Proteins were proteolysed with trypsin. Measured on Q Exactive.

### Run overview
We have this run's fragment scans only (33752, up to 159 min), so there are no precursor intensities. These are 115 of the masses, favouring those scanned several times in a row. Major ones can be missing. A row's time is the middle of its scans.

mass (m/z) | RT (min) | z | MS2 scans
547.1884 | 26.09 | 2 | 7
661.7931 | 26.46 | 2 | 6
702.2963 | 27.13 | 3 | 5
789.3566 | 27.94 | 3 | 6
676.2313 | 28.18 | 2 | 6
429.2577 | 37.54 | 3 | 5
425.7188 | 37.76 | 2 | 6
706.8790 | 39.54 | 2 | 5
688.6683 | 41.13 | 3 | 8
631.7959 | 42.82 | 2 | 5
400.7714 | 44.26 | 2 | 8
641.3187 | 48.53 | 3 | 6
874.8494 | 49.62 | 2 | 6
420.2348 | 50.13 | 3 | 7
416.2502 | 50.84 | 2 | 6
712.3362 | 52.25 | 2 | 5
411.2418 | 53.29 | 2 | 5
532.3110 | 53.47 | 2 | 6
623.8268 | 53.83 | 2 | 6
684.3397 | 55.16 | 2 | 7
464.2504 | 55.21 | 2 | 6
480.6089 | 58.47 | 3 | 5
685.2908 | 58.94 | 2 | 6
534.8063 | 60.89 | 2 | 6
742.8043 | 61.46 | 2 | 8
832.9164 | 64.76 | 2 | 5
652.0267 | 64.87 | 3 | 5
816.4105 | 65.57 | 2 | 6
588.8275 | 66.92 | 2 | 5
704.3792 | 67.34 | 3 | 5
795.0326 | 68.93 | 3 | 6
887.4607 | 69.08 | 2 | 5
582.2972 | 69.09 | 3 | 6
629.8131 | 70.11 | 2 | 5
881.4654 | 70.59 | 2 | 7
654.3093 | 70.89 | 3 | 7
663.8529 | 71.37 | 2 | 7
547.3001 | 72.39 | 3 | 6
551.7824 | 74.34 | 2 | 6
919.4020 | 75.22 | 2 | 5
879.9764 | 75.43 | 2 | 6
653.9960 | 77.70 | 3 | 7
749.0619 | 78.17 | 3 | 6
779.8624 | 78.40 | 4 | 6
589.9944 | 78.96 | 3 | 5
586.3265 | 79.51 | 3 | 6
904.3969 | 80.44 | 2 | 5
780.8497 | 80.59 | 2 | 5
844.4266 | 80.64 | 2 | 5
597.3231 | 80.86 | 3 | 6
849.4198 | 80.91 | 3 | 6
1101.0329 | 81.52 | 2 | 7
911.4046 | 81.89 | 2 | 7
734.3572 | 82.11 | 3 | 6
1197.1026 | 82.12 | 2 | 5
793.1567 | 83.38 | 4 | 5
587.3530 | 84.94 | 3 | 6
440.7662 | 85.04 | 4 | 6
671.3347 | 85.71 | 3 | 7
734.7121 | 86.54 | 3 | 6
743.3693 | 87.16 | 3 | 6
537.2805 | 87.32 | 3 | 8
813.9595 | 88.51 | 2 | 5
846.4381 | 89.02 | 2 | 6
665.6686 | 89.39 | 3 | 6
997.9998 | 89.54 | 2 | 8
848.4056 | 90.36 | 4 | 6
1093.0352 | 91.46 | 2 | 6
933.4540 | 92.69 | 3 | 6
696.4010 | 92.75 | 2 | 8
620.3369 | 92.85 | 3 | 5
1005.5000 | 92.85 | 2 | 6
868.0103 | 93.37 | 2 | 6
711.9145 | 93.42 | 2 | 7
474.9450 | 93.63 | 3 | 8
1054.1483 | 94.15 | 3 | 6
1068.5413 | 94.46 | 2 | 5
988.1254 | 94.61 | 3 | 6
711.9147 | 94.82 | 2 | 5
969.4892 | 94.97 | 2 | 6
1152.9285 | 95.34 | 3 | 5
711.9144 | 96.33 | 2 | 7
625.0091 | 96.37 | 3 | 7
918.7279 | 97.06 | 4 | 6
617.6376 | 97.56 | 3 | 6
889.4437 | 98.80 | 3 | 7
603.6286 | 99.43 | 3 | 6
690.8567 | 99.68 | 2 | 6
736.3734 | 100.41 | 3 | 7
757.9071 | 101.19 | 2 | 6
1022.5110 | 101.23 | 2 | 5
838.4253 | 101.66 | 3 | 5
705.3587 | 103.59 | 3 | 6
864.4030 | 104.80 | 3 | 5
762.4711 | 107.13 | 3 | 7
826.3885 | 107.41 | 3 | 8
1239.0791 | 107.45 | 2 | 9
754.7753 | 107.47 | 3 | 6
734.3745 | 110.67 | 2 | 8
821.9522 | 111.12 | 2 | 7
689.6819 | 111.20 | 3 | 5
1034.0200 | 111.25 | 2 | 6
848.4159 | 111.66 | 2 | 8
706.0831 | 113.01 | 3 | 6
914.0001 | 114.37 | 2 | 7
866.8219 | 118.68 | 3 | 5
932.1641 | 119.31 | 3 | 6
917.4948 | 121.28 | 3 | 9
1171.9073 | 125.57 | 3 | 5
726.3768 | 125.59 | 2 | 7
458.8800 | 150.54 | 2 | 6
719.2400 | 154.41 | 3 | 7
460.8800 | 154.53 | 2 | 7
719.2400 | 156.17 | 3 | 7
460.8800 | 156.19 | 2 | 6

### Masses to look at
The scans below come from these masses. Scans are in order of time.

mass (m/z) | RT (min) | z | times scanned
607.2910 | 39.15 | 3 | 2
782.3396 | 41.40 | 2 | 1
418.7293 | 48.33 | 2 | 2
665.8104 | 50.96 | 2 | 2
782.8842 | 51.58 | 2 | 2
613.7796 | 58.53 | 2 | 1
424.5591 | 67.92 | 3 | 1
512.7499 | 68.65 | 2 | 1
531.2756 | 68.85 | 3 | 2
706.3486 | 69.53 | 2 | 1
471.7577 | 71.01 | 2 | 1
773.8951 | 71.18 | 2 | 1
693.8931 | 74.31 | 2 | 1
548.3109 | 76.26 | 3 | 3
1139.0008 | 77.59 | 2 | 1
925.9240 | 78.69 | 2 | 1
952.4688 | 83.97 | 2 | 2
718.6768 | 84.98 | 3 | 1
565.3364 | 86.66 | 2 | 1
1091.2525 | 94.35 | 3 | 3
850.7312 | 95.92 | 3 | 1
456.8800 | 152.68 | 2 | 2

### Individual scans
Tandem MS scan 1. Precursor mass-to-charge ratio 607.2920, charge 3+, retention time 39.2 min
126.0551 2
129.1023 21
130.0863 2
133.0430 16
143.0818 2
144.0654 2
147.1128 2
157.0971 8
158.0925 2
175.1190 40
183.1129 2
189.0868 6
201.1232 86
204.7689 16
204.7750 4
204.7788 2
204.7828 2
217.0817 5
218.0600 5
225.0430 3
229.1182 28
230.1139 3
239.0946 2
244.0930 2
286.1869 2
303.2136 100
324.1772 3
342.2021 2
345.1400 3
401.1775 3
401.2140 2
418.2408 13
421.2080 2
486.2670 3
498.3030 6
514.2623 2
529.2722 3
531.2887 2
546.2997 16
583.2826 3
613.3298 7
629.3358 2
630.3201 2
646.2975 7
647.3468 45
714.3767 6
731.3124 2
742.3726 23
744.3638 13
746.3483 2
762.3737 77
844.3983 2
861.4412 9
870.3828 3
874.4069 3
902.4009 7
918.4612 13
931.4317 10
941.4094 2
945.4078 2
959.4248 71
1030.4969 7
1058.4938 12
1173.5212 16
Candidate peptides:
#1 DLIRDEC[Carbamidomethyl]GVDTQDKR (confident)
Peak labels: 129.1023 -> int(GV-CO), 133.0430 -> Imm-C(cam), 157.0971 -> int(GV), 158.0925 -> y1-NH3, 175.1190 -> y1, 189.0868 -> int(DT-CO), 201.1232 -> a2, 217.0817 -> int(DT), 218.0600 -> int(C[Carbamidomethyl]G), 229.1182 -> b2, 230.1139 -> int(TQ), 244.0930 -> int(QD), 286.1869 -> y2-NH3, 303.2136 -> y2, 324.1772 -> y5^2, 342.2021 -> b3, 345.1400 -> int(DTQ), 401.1775 -> int(RDE), 401.2140 -> y3-NH3, 418.2408 -> y3, 498.3030 -> b4, 514.2623 -> int(IRDE), 529.2722 -> y4-NH3, 546.2997 -> y4, 613.3298 -> b5, 629.3358 -> y5-H2O, 630.3201 -> y5-NH3, 647.3468 -> y5, 714.3767 -> a6, 742.3726 -> b6, 744.3638 -> y6-H2O, 762.3737 -> y6, 861.4412 -> y7, 874.4069 -> a7, 902.4009 -> b7, 918.4612 -> y8, 931.4317 -> a8, 941.4094 -> b8-H2O, 959.4248 -> b8, 1030.4969 -> a9, 1058.4938 -> b9, 1173.5212 -> b10

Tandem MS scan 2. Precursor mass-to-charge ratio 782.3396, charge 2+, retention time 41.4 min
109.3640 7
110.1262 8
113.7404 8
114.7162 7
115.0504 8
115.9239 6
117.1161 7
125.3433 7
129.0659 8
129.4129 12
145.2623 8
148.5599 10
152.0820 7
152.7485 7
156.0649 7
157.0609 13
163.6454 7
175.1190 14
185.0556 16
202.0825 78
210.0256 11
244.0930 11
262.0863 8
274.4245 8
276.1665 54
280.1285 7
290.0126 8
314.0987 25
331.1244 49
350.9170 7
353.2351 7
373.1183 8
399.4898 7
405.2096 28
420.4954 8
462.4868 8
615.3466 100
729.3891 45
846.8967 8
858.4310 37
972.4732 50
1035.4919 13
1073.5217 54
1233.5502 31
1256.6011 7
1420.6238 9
Candidate peptides:
#1 SNEC[Carbamidomethyl]TNENPLETR (confident)
Peak labels: 175.1190 -> y1, 185.0556 -> b2-NH3, 202.0825 -> b2, 244.0930 -> int(NE), 262.0863 -> int(C[Carbamidomethyl]T), 276.1665 -> y2, 314.0987 -> b3-NH3, 331.1244 -> b3, 405.2096 -> y3, 615.3466 -> y5, 729.3891 -> y6, 858.4310 -> y7, 972.4732 -> y8, 1073.5217 -> y9, 1233.5502 -> y10

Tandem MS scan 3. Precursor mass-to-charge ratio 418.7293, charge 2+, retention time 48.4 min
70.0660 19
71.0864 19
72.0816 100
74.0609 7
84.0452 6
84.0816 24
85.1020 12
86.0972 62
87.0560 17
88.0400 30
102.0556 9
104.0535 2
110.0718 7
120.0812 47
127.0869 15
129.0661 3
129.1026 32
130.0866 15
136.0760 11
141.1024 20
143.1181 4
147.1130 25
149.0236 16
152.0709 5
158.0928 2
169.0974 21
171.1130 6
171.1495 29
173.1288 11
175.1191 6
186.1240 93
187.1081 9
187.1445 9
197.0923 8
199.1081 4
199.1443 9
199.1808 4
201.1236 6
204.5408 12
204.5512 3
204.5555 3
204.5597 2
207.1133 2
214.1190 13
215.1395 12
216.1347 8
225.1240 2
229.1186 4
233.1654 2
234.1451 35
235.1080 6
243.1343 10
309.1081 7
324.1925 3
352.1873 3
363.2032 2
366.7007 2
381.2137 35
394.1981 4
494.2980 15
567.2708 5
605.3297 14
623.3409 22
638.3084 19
Candidate peptides:
#1 NVEIFSK (probable)
Peak labels: 72.0816 -> Imm-V, 84.0452 -> Imm-E-H2O, 84.0816 -> Imm-K-NH3, 86.0972 -> Imm-L/I, 87.0560 -> a1, 102.0556 -> Imm-E, 120.0812 -> Imm-F, 129.1026 -> y1-H2O, 130.0866 -> y1-NH3, 147.1130 -> y1, 186.1240 -> a2, 197.0923 -> b2-NH3, 201.1236 -> int(VE-CO), 207.1133 -> int(FS-CO), 214.1190 -> b2, 215.1395 -> int(EI-CO), 216.1347 -> y2-H2O, 225.1240 -> int(EI-H2O), 229.1186 -> int(VE), 234.1451 -> y2, 235.1080 -> int(FS), 243.1343 -> int(EI), 363.2032 -> y3-H2O, 381.2137 -> y3, 494.2980 -> y4, 605.3297 -> y5-H2O, 623.3409 -> y5

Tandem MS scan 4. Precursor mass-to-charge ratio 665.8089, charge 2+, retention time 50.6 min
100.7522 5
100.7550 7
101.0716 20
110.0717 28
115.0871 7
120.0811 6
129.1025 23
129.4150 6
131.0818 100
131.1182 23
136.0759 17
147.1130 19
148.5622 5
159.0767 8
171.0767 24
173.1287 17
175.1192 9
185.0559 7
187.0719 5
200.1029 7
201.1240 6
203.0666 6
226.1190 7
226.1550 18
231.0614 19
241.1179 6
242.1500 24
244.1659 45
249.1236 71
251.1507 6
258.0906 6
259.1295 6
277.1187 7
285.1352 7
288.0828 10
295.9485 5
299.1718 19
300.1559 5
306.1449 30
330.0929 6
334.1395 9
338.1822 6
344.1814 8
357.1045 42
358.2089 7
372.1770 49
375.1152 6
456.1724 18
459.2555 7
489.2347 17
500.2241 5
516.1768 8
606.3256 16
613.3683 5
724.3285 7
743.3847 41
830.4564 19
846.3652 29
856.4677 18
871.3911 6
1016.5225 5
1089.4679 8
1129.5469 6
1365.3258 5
Candidate peptides:
#1 IQGWPEC[Carbamidomethyl]EPSK (possible)
#2 IQGWPEC[Carbamidomethyl]ESPK (unlikely)
The peaks leave doubt about the order of one residue pair.
Peak labels (top candidate): 101.0716 -> Imm-Q, 129.1025 -> y1-H2O, 147.1130 -> y1, 242.1500 -> b2, 299.1718 -> b3, 846.3652 -> y7, 1089.4679 -> y9
Likely also present: DDGSVIHFTNPK, 2+, precursor 665.33. Ions: 231.0614 -> b2, 244.1659 -> y2, 288.0828 -> b3, 358.2089 -> y3, 375.1152 -> b4, 459.2555 -> y4, 606.3256 -> y5, 724.3285 -> b7, 743.3847 -> y6, 856.4677 -> y7, 871.3911 -> b8

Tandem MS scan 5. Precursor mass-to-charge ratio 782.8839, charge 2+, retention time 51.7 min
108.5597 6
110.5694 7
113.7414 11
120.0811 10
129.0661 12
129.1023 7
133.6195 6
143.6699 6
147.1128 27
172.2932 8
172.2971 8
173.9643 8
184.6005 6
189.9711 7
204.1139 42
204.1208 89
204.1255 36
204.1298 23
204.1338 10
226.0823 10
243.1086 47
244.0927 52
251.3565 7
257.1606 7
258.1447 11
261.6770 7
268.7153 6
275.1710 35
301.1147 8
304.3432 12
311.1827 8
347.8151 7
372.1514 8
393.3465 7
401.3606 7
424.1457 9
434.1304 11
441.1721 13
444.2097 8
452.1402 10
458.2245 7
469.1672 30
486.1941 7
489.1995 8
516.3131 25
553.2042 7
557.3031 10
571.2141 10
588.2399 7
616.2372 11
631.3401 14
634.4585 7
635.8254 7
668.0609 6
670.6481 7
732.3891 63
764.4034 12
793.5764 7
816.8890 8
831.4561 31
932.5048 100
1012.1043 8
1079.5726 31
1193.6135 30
Candidate peptides:
#1 AGNENFTVTDQIQK (confident)
Peak labels: 120.0811 -> Imm-F, 129.0661 -> b2, 129.1023 -> y1-H2O, 147.1128 -> y1, 226.0823 -> b3-NH3, 243.1086 -> b3, 244.0927 -> int(NE), 257.1606 -> y2-H2O, 258.1447 -> y2-NH3, 275.1710 -> y2, 301.1147 -> int(GNE), 372.1514 -> b4, 444.2097 -> int(VTDQ), 458.2245 -> int(TDQI), 469.1672 -> b5-NH3, 486.1941 -> b5, 516.3131 -> y4, 616.2372 -> b6-NH3, 631.3401 -> y5, 732.3891 -> y6, 831.4561 -> y7, 932.5048 -> y8, 1079.5726 -> y9, 1193.6135 -> y10

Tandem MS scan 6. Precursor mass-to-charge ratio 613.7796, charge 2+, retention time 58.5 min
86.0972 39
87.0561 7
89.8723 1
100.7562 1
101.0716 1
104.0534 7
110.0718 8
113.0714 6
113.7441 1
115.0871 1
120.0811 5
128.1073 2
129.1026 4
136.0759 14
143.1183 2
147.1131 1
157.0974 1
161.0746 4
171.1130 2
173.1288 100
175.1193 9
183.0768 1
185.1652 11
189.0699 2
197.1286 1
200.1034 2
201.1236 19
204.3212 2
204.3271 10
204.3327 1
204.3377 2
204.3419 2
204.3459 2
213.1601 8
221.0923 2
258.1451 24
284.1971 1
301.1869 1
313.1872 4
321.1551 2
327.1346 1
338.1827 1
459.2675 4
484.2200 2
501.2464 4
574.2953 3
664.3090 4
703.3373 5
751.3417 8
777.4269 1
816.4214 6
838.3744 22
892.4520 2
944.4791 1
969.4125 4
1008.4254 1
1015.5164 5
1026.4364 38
Candidate peptides:
#1 SLGMSSYYYR (confident)
Peak labels: 86.0972 -> Imm-L/I, 104.0534 -> Imm-M, 136.0759 -> Imm-Y, 143.1183 -> int(LG-CO), 161.0746 -> int(GM-CO), 171.1130 -> int(LG), 173.1288 -> a2, 175.1193 -> y1, 189.0699 -> int(GM), 201.1236 -> b2, 258.1451 -> b3, 321.1551 -> y2-NH3, 327.1346 -> int(YY), 338.1827 -> y2, 484.2200 -> y3-NH3, 501.2464 -> y3, 664.3090 -> y4, 751.3417 -> y5, 838.3744 -> y6, 969.4125 -> y7, 1008.4254 -> y8-H2O, 1026.4364 -> y8

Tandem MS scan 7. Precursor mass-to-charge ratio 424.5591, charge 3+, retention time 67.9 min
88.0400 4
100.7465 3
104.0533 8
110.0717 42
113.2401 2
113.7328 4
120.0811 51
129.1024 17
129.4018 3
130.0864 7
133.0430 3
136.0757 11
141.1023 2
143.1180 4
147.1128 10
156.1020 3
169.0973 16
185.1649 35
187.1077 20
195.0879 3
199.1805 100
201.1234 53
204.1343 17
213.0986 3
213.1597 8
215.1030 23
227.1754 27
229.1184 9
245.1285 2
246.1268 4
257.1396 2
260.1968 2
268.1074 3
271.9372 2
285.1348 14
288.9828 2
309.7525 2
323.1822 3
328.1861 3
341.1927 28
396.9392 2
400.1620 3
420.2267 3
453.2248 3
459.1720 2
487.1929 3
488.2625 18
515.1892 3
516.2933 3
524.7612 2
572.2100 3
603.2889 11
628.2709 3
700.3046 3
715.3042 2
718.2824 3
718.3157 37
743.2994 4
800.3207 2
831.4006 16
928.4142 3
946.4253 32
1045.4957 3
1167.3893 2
Candidate peptides:
#1 LLVDIDDFHGK (confident)
Peak labels: 88.0400 -> Imm-D, 110.0717 -> Imm-H, 120.0811 -> Imm-F, 129.1024 -> y1-H2O, 130.0864 -> y1-NH3, 147.1128 -> y1, 185.1649 -> int(LV-CO), 187.1077 -> y2-NH3, 195.0879 -> int(HG), 199.1805 -> a2, 201.1234 -> int(DI-CO), 204.1343 -> y2, 213.1597 -> int(LV), 215.1030 -> int(VD), 227.1754 -> b2, 229.1184 -> int(DI), 257.1396 -> int(FH-CO), 285.1348 -> int(FH), 323.1822 -> y3-H2O, 328.1861 -> int(LVD), 341.1927 -> y3, 400.1620 -> int(DFH), 459.1720 -> int(DIDD), 488.2625 -> y4, 515.1892 -> int(DDFH), 603.2889 -> y5, 700.3046 -> y6-H2O, 718.3157 -> y6, 831.4006 -> y7, 928.4142 -> y8-H2O, 946.4253 -> y8, 1045.4957 -> y9

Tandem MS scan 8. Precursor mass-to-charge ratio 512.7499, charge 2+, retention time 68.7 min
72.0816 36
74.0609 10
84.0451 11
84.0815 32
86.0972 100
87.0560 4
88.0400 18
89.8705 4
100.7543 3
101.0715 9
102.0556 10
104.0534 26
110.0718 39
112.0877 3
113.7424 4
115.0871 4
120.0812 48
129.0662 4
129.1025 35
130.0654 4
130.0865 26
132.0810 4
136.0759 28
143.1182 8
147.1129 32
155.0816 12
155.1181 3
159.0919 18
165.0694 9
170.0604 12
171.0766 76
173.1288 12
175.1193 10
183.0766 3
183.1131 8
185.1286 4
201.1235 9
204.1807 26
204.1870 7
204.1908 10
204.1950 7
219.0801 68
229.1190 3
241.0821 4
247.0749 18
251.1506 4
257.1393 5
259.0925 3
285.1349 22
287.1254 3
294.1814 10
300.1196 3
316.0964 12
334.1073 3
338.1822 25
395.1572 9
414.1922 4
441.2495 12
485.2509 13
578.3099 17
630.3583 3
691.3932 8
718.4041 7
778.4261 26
Candidate peptides:
#1 DMSIHFFK (confident)
Peak labels: 84.0815 -> Imm-K-NH3, 86.0972 -> Imm-L/I, 88.0400 -> a1, 104.0534 -> Imm-M, 110.0718 -> Imm-H, 120.0812 -> Imm-F, 129.1025 -> y1-H2O, 130.0865 -> y1-NH3, 147.1129 -> y1, 173.1288 -> int(SI-CO), 183.1131 -> int(SI-H2O), 201.1235 -> int(SI), 219.0801 -> a2, 247.0749 -> b2, 251.1506 -> int(IH), 257.1393 -> int(HF-CO), 285.1349 -> int(HF), 294.1814 -> y2, 316.0964 -> b3-H2O, 334.1073 -> b3, 338.1822 -> int(SIH), 441.2495 -> y3, 485.2509 -> int(SIHF), 578.3099 -> y4, 691.3932 -> y5, 778.4261 -> y6

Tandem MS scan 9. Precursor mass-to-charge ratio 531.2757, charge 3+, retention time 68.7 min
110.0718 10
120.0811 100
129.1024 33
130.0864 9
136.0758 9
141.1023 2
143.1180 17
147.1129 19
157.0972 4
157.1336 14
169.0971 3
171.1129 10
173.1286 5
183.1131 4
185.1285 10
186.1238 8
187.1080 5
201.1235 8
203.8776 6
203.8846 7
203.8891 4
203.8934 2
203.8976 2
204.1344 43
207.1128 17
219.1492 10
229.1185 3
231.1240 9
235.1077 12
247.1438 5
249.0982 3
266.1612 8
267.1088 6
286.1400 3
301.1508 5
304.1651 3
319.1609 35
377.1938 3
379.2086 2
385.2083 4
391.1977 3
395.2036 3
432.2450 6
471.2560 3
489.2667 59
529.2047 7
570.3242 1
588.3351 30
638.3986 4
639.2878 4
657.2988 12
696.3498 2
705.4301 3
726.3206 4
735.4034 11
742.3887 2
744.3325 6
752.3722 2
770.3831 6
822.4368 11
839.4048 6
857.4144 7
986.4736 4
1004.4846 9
Candidate peptides: no peptide assigned

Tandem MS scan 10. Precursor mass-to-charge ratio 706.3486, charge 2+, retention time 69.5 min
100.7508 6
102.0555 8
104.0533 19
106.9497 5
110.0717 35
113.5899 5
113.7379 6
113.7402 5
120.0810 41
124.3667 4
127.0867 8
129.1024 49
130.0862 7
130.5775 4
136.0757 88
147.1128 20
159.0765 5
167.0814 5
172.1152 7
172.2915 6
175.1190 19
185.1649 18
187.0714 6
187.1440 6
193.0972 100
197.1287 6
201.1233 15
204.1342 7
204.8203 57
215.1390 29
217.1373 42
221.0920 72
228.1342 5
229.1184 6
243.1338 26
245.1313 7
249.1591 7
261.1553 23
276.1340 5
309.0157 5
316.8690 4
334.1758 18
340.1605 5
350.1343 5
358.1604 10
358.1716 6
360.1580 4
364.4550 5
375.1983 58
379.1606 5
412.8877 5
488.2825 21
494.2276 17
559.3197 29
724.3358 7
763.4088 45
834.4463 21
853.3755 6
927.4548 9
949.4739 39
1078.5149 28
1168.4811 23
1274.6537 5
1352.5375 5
Candidate peptides:
#1 GYLEDAGFAINGGK (confident)
Peak labels: 102.0555 -> Imm-E, 120.0810 -> Imm-F, 129.1024 -> y1-H2O, 130.0862 -> y1-NH3, 136.0757 -> Imm-Y, 147.1128 -> y1, 159.0765 -> int(DA-CO), 187.0714 -> int(DA), 193.0972 -> a2, 204.1342 -> y2, 215.1390 -> int(LE-CO), 221.0920 -> b2, 228.1342 -> int(IN), 243.1338 -> int(LE), 261.1553 -> y3, 276.1340 -> int(AGF), 334.1758 -> b3, 358.1604 -> int(LED), 358.1716 -> y4-NH3, 375.1983 -> y4, 488.2825 -> y5, 559.3197 -> y6, 763.4088 -> y8, 834.4463 -> y9, 853.3755 -> b8, 949.4739 -> y10, 1078.5149 -> y11

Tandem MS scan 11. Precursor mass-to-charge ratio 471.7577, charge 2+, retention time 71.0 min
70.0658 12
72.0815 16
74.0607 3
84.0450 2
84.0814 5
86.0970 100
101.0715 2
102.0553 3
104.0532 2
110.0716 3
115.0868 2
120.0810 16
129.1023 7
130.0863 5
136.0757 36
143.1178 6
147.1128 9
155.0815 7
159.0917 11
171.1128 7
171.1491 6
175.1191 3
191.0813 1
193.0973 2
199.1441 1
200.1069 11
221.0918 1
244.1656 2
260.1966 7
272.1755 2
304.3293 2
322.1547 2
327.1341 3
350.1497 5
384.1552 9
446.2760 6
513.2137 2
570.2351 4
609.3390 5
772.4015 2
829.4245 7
Candidate peptides:
#1 LGYYWIK (confident)
Peak labels: 84.0814 -> Imm-K-NH3, 86.0970 -> Imm-L/I, 129.1023 -> y1-H2O, 130.0863 -> y1-NH3, 136.0757 -> Imm-Y, 143.1178 -> a2, 147.1128 -> y1, 159.0917 -> Imm-W, 171.1128 -> b2, 193.0973 -> int(GY-CO), 221.0918 -> int(GY), 260.1966 -> y2, 322.1547 -> int(YW-CO), 327.1341 -> int(YY), 350.1497 -> int(YW), 384.1552 -> int(GYY), 446.2760 -> y3, 513.2137 -> int(YYW), 570.2351 -> int(GYYW), 609.3390 -> y4, 772.4015 -> y5, 829.4245 -> y6

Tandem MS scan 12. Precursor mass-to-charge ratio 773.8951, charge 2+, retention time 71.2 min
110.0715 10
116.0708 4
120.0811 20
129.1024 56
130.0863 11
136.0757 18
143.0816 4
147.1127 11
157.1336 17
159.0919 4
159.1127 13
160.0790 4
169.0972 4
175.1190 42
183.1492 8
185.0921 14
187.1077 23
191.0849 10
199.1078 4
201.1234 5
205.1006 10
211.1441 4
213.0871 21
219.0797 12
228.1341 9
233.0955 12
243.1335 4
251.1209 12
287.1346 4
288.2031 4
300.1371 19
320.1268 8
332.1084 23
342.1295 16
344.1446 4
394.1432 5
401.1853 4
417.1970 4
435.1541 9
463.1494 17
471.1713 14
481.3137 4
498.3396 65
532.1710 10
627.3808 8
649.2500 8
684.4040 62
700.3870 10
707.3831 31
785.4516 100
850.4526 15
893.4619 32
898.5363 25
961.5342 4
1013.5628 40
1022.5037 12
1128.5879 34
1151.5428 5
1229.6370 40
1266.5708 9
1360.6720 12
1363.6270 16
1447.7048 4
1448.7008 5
Candidate peptides:
#1 VSMTDDITGEPLIR (confident)
Peak labels: 159.1127 -> a2, 169.0972 -> b2-H2O, 175.1190 -> y1, 183.1492 -> int(PL-CO), 187.1077 -> b2, 191.0849 -> int(SM-CO), 205.1006 -> int(MT-CO), 211.1441 -> int(PL), 219.0797 -> int(SM), 233.0955 -> int(MT), 288.2031 -> y2, 300.1371 -> b3-H2O, 320.1268 -> int(SMT), 332.1084 -> int(TDD), 344.1446 -> int(DDI), 401.1853 -> b4-H2O, 435.1541 -> int(SMTD), 463.1494 -> int(MTDD), 481.3137 -> y4-NH3, 498.3396 -> y4, 627.3808 -> y5, 649.2500 -> b6, 684.4040 -> y6, 785.4516 -> y7, 898.5363 -> y8, 1013.5628 -> y9, 1128.5879 -> y10, 1229.6370 -> y11, 1360.6720 -> y12, 1447.7048 -> y13, 1448.7008 -> y13 isotope

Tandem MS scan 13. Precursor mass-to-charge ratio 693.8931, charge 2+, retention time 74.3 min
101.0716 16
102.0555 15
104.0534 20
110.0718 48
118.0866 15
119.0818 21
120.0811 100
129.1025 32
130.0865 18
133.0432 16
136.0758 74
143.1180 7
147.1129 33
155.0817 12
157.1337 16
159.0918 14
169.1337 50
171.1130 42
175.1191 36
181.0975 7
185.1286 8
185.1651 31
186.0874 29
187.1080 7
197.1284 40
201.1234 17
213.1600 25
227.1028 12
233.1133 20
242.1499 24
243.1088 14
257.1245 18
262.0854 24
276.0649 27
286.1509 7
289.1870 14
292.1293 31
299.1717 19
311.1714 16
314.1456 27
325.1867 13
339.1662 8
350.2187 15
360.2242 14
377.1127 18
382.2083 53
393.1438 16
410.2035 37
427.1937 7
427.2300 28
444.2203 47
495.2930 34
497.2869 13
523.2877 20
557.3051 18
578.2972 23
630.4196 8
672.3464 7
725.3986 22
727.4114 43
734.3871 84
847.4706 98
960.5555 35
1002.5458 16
Candidate peptides:
#1 LGANAILGVSMAAAK (confident)
Peak labels: 104.0534 -> Imm-M, 129.1025 -> y1-H2O, 130.0865 -> y1-NH3, 143.1180 -> a2, 147.1129 -> y1, 171.1130 -> b2, 201.1234 -> y2-NH3, 242.1499 -> b3, 243.1088 -> int(GAN), 257.1245 -> int(ANA), 289.1870 -> y3, 299.1717 -> int(NAI), 314.1456 -> int(GANA), 339.1662 -> b4-NH3, 360.2242 -> y4, 410.2035 -> b5-NH3, 427.2300 -> b5, 523.2877 -> b6-NH3, 578.2972 -> y6, 734.3871 -> y8, 847.4706 -> y9, 960.5555 -> y10

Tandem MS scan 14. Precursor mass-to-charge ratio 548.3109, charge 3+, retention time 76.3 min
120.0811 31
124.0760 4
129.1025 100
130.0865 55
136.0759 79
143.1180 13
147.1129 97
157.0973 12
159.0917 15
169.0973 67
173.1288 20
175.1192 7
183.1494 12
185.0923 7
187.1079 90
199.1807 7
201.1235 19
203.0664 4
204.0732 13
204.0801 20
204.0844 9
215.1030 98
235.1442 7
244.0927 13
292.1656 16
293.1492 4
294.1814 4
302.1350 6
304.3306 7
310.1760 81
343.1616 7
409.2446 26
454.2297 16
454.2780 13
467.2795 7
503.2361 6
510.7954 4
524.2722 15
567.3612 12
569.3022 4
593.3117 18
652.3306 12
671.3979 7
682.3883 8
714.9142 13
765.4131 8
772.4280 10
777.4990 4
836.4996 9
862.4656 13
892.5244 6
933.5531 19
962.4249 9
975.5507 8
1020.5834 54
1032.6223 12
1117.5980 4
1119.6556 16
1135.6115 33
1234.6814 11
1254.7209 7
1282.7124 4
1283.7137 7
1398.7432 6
Candidate peptides:
#1 VDSPLRLPLQDVYK (confident)
Peak labels: 129.1025 -> y1-H2O, 130.0865 -> y1-NH3, 136.0759 -> Imm-Y, 147.1129 -> y1, 157.0973 -> int(SP-CO), 185.0923 -> int(SP), 187.1079 -> a2, 203.0664 -> int(DS), 215.1030 -> b2, 244.0927 -> int(QD), 292.1656 -> y2-H2O, 293.1492 -> y2-NH3, 302.1350 -> b3, 310.1760 -> y2, 343.1616 -> int(QDV), 409.2446 -> y3, 454.2297 -> int(PLQD), 454.2780 -> int(SPLR), 524.2722 -> y4, 652.3306 -> y5, 671.3979 -> y11^2, 714.9142 -> y12^2, 765.4131 -> y6, 772.4280 -> y13^2, 862.4656 -> y7, 975.5507 -> y8, 1119.6556 -> b10, 1234.6814 -> b11

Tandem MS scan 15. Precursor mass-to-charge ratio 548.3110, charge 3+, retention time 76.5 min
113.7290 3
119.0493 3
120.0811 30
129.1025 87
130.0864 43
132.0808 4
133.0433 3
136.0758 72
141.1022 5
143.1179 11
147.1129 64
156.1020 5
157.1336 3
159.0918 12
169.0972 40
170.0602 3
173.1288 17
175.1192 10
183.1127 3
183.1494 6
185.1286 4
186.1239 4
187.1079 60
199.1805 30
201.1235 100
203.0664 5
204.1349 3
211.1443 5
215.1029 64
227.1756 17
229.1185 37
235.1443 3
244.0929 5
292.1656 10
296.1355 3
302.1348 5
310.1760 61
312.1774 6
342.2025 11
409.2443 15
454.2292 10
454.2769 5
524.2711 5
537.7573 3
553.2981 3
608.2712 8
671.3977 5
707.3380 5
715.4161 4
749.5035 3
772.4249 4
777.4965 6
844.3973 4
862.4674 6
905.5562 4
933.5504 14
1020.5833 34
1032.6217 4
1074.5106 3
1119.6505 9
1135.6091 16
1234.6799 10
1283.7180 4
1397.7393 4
Same precursor as scan 14 and at about the same time. The peaks in common include that scan's b11, y1, y2, y3, y4, y7, y11^2 and y13^2.
Candidate peptides:
#1 VDSPLRLPLQDVYK (confident)
Peak labels: 129.1025 -> y1-H2O, 130.0864 -> y1-NH3, 136.0758 -> Imm-Y, 147.1129 -> y1, 183.1494 -> int(PL-CO), 187.1079 -> a2, 203.0664 -> int(DS), 211.1443 -> int(PL), 215.1029 -> b2, 244.0929 -> int(QD), 292.1656 -> y2-H2O, 302.1348 -> b3, 310.1760 -> y2, 409.2443 -> y3, 454.2292 -> int(PLQD), 454.2769 -> int(SPLR), 524.2711 -> y4, 553.2981 -> int(PLQDV), 671.3977 -> y11^2, 772.4249 -> y13^2, 862.4674 -> y7, 1119.6505 -> b10, 1234.6799 -> b11

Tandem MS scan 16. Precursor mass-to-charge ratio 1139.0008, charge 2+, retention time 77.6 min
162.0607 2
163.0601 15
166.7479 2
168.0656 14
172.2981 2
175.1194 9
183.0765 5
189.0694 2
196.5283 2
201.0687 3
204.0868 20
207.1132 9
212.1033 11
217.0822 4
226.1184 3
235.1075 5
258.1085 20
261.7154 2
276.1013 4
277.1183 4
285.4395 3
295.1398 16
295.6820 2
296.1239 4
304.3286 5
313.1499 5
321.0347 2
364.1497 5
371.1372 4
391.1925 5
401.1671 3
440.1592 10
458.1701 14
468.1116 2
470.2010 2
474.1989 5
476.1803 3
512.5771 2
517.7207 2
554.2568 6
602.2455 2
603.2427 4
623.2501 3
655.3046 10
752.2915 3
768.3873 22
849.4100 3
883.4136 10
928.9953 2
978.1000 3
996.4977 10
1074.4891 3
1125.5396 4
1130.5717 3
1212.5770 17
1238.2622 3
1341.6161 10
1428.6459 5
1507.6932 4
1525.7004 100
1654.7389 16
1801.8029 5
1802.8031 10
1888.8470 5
Candidate peptides:
#1 EAGMSFEPSESELDLTYSER (confident)
Peak labels: 175.1194 -> y1, 183.0765 -> b2-H2O, 189.0694 -> int(GM), 207.1132 -> int(SF-CO), 217.0822 -> int(SE), 235.1075 -> int(SF), 258.1085 -> b3, 276.1013 -> int(GMS), 277.1183 -> int(FE), 364.1497 -> int(SFE), 371.1372 -> b4-H2O, 391.1925 -> y3, 401.1671 -> int(PSES), 458.1701 -> b5-H2O, 476.1803 -> b5, 554.2568 -> y4, 623.2501 -> b6, 655.3046 -> y5, 752.2915 -> b7, 768.3873 -> y6, 883.4136 -> y7, 996.4977 -> y8, 1125.5396 -> y9, 1212.5770 -> y10, 1341.6161 -> y11, 1428.6459 -> y12, 1507.6932 -> y13-H2O, 1525.7004 -> y13, 1654.7389 -> y14, 1801.8029 -> y15, 1802.8031 -> y15 isotope, 1888.8470 -> y16

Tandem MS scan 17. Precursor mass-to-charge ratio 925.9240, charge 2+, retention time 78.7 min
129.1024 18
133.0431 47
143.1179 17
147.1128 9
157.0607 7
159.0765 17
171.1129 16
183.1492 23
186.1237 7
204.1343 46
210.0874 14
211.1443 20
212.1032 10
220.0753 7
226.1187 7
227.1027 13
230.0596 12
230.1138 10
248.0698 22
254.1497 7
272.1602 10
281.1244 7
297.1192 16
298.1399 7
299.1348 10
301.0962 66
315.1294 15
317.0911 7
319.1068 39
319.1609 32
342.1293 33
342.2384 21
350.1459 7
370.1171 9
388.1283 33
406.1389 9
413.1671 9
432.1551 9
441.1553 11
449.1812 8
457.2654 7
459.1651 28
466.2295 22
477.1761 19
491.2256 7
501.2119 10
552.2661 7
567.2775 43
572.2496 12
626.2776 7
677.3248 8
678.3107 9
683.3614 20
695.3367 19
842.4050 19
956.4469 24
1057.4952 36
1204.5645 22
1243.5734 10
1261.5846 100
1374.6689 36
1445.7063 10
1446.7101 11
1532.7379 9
Candidate peptides:
#1 ASC[Carbamidomethyl]SALGFTNFQTFDGK (confident)
Peak labels: 129.1024 -> y1-H2O, 133.0431 -> Imm-C(cam), 143.1179 -> int(LG-CO), 147.1128 -> y1, 159.0765 -> b2, 171.1129 -> int(LG), 186.1237 -> y2-H2O, 204.1343 -> y2, 212.1032 -> int(QT-H2O), 220.0753 -> int(SC[Carbamidomethyl]-CO), 230.0596 -> int(SC[Carbamidomethyl]-H2O), 230.1138 -> int(QT), 248.0698 -> int(SC[Carbamidomethyl]), 254.1497 -> int(SAL-H2O), 272.1602 -> int(SAL), 301.0962 -> b3-H2O, 319.1068 -> b3, 319.1609 -> y3, 388.1283 -> b4-H2O, 406.1389 -> b4, 449.1812 -> a5, 459.1651 -> b5-H2O, 466.2295 -> y4, 477.1761 -> b5, 491.2256 -> int(TNFQ), 567.2775 -> y5, 572.2496 -> b6-H2O, 677.3248 -> y6-H2O, 678.3107 -> y6-NH3, 695.3367 -> y6, 842.4050 -> y7, 956.4469 -> y8, 1057.4952 -> y9, 1204.5645 -> y10, 1243.5734 -> y11-H2O, 1261.5846 -> y11, 1374.6689 -> y12, 1445.7063 -> y13, 1446.7101 -> y13 isotope, 1532.7379 -> y14

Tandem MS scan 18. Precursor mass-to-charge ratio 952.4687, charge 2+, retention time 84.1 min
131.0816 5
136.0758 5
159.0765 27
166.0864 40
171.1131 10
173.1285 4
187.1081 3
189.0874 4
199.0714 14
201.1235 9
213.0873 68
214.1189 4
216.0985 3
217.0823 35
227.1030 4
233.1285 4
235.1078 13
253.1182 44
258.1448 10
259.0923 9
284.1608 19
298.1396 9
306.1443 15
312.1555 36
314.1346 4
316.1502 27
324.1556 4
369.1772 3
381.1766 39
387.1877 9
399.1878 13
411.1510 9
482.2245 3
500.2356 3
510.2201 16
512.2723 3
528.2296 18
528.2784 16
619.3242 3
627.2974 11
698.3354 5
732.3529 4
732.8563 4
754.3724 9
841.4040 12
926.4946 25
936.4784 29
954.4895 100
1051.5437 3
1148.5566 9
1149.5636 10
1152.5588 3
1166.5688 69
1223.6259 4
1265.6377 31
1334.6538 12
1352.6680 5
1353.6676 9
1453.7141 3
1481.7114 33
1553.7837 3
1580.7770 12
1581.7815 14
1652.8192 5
Candidate peptides:
#1 EELRPESLPDVSEVASF (confident)
Peak labels: 131.0816 -> int(AS-CO), 159.0765 -> int(AS), 166.0864 -> y1, 171.1131 -> int(VA), 173.1285 -> int(SL-CO), 187.1081 -> int(VS), 189.0874 -> int(ES-CO), 199.0714 -> int(ES-H2O), 201.1235 -> int(SL), 213.0873 -> int(PD), 217.0823 -> int(ES), 227.1030 -> int(PE), 235.1078 -> y2-H2O, 253.1182 -> y2, 258.1448 -> int(VAS), 259.0923 -> b2, 298.1396 -> int(VSE-H2O), 306.1443 -> y3-H2O, 312.1555 -> int(PDV), 314.1346 -> int(PES), 316.1502 -> int(VSE), 324.1556 -> y3, 387.1877 -> int(SEVA), 399.1878 -> int(PDVS), 528.2296 -> int(PDVSE), 528.2784 -> b4, 627.2974 -> int(PDVSEV), 732.3529 -> b13-H2O^2, 732.8563 -> b13-H2O^2 isotope, 754.3724 -> b6, 841.4040 -> b7, 926.4946 -> a8, 936.4784 -> b8-H2O, 954.4895 -> b8, 1051.5437 -> b9, 1148.5566 -> b10-H2O, 1149.5636 -> b10-H2O isotope, 1166.5688 -> b10, 1265.6377 -> b11, 1334.6538 -> b12-H2O, 1352.6680 -> b12, 1453.7141 -> a13, 1481.7114 -> b13, 1580.7770 -> b14, 1581.7815 -> b14 isotope

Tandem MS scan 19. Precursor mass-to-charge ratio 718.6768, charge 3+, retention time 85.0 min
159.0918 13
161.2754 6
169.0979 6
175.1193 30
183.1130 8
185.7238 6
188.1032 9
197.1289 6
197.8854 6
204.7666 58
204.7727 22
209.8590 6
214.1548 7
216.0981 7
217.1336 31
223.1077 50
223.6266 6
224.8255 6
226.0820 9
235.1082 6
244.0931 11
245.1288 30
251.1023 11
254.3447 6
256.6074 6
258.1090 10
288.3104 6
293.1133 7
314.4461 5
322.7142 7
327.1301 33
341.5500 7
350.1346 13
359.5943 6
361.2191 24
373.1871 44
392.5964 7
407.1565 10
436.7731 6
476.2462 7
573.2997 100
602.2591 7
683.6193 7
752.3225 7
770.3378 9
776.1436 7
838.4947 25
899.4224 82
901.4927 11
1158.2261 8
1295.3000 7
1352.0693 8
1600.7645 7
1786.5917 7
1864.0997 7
Candidate peptides:
#1 SYYENLPFQLPNDPDVSR (probable)
Peak labels: 175.1193 -> y1, 216.0981 -> int(EN-CO), 217.1336 -> int(PF-CO), 223.1077 -> a2, 226.0820 -> int(EN-H2O), 244.0931 -> int(EN), 245.1288 -> int(PF), 251.1023 -> b2, 293.1133 -> int(YE), 327.1301 -> int(PND), 361.2191 -> y3, 373.1871 -> int(PFQ), 407.1565 -> int(YEN), 476.2462 -> y4, 573.2997 -> y5, 752.3225 -> b6-H2O, 770.3378 -> b6, 899.4224 -> y8

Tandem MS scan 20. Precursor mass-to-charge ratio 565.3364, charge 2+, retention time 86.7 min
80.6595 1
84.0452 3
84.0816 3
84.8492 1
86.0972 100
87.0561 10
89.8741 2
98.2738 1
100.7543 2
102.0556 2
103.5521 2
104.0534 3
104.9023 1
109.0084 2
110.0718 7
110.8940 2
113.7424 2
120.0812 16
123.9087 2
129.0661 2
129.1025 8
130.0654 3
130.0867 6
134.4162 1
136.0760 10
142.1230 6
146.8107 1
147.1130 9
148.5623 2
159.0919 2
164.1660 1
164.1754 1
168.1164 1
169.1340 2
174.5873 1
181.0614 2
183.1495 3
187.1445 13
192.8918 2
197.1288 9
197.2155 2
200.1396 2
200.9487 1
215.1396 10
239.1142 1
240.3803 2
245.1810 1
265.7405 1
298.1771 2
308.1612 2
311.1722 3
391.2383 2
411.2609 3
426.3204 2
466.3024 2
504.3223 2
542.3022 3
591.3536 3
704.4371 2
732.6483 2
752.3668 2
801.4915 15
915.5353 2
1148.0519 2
Candidate peptides:
#1 ITNPLSLMIK (confident)
Peak labels: 84.0816 -> Imm-K-NH3, 86.0972 -> Imm-L/I, 87.0561 -> Imm-N, 104.0534 -> Imm-M, 129.1025 -> y1-H2O, 130.0867 -> y1-NH3, 147.1130 -> y1, 187.1445 -> a2, 197.1288 -> b2-H2O, 215.1396 -> b2, 298.1771 -> int(PLS), 311.1722 -> b3-H2O, 391.2383 -> y3, 411.2609 -> int(PLSL), 504.3223 -> y4, 542.3022 -> int(PLSLM), 591.3536 -> y5, 704.4371 -> y6, 801.4915 -> y7, 915.5353 -> y8

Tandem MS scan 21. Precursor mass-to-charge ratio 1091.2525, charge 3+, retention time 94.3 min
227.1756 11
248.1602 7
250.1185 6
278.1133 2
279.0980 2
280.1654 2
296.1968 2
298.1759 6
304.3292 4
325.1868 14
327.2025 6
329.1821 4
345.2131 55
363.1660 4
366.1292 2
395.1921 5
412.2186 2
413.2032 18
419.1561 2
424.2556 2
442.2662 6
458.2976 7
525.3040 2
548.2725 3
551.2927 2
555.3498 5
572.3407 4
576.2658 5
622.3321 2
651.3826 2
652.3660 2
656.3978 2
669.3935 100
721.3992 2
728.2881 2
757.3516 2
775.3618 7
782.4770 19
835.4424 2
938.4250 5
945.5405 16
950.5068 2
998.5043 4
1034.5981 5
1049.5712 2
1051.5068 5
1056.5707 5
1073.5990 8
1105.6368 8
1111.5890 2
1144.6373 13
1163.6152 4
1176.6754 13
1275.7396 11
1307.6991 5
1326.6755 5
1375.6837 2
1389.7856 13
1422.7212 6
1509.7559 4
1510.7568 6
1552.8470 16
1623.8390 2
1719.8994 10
Candidate peptides:
#1 IISQLTIQHAAVNYPLSDYAQYIPNLPTK (confident)
Peak labels: 227.1756 -> b2, 248.1602 -> y2, 250.1185 -> int(NY-CO), 278.1133 -> int(NY), 279.0980 -> int(DY), 280.1654 -> int(PLS-H2O), 296.1968 -> b3-H2O, 298.1759 -> int(PLS), 325.1868 -> int(IPN), 327.2025 -> y3-H2O, 329.1821 -> int(ISQ), 345.2131 -> y3, 363.1660 -> int(YAQ), 366.1292 -> int(SDY), 413.2032 -> int(PLSD), 424.2556 -> b4-H2O, 442.2662 -> b4, 458.2976 -> y4, 555.3498 -> b5, 572.3407 -> y5, 576.2658 -> int(PLSDY), 651.3826 -> y6-H2O, 652.3660 -> y6-NH3, 656.3978 -> b6, 669.3935 -> y6, 782.4770 -> y7, 945.5405 -> y8, 1034.5981 -> b9, 1056.5707 -> y9-NH3, 1073.5990 -> y9, 1105.6368 -> b10, 1144.6373 -> y10, 1176.6754 -> b11, 1275.7396 -> b12, 1307.6991 -> y11, 1389.7856 -> b13, 1422.7212 -> y12, 1509.7559 -> y13, 1510.7568 -> y13 isotope, 1552.8470 -> b14, 1719.8994 -> y15

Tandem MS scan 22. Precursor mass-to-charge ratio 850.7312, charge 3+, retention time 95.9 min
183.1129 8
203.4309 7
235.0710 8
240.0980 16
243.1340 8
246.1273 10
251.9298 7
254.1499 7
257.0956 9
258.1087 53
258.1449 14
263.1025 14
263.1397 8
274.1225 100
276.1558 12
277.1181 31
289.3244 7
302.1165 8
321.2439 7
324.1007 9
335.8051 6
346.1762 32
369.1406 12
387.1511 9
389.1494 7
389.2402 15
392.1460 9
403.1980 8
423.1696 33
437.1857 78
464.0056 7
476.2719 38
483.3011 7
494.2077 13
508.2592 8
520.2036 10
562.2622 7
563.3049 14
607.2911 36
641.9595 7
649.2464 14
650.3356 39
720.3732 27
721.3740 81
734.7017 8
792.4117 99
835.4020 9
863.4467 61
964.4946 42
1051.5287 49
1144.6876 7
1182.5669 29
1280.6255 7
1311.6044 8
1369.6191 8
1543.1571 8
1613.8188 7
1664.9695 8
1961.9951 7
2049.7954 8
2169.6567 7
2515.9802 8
Candidate peptides:
#1 LC[Carbamidomethyl]YVALDFEQEMSTAAASSSLEK (confident)
Peak labels: 240.0980 -> int(EQ-H2O), 243.1340 -> int(LE), 246.1273 -> a2, 258.1087 -> int(EQ), 258.1449 -> y2-H2O, 263.1025 -> int(DF), 263.1397 -> int(YV), 274.1225 -> b2, 276.1558 -> y2, 277.1181 -> int(FE), 324.1007 -> int(C[Carbamidomethyl]Y), 369.1406 -> int(EQE-H2O), 387.1511 -> int(EQE), 389.1494 -> int(QEM), 389.2402 -> y3, 392.1460 -> int(DFE), 423.1696 -> int(C[Carbamidomethyl]YV), 437.1857 -> b3, 476.2719 -> y4, 494.2077 -> int(C[Carbamidomethyl]YVA), 520.2036 -> int(DFEQ), 563.3049 -> y5, 607.2911 -> b5, 650.3356 -> y6, 720.3732 -> b6, 721.3740 -> y7, 792.4117 -> y8, 835.4020 -> b7, 863.4467 -> y9, 964.4946 -> y10, 1051.5287 -> y11, 1182.5669 -> y12, 1311.6044 -> y13

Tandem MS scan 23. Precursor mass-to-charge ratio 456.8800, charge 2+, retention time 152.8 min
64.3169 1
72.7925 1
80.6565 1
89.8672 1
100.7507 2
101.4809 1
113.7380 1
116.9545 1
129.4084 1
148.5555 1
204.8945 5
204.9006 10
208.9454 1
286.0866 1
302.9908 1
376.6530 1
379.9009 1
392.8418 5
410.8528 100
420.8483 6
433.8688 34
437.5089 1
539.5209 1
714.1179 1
Candidate peptides: unassigned

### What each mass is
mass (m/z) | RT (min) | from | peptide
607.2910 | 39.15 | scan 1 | DLIRDEC[Carbamidomethyl]GVDTQDKR
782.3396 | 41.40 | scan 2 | SNEC[Carbamidomethyl]TNENPLETR
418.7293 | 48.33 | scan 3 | NVEIFSK
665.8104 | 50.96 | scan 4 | IQGWPEC[Carbamidomethyl]EPSK (uncertain)
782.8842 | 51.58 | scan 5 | AGNENFTVTDQIQK
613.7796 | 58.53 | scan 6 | SLGMSSYYYR
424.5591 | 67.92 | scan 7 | LLVDIDDFHGK
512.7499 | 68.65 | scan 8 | DMSIHFFK
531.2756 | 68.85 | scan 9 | unassigned
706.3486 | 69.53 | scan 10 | GYLEDAGFAINGGK
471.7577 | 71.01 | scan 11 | LGYYWIK
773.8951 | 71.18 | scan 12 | VSMTDDITGEPLIR
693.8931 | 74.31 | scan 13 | LGANAILGVSMAAAK
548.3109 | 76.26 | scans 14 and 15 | VDSPLRLPLQDVYK
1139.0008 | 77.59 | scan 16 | EAGMSFEPSESELDLTYSER
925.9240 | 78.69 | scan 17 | ASC[Carbamidomethyl]SALGFTNFQTFDGK
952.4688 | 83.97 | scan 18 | EELRPESLPDVSEVASF
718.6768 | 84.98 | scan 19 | SYYENLPFQLPNDPDVSR
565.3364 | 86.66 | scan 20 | ITNPLSLMIK
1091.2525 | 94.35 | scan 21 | IISQLTIQHAAVNYPLSDYAQYIPNLPTK
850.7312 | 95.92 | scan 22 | LC[Carbamidomethyl]YVALDFEQEMSTAAASSSLEK
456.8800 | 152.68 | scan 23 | unassigned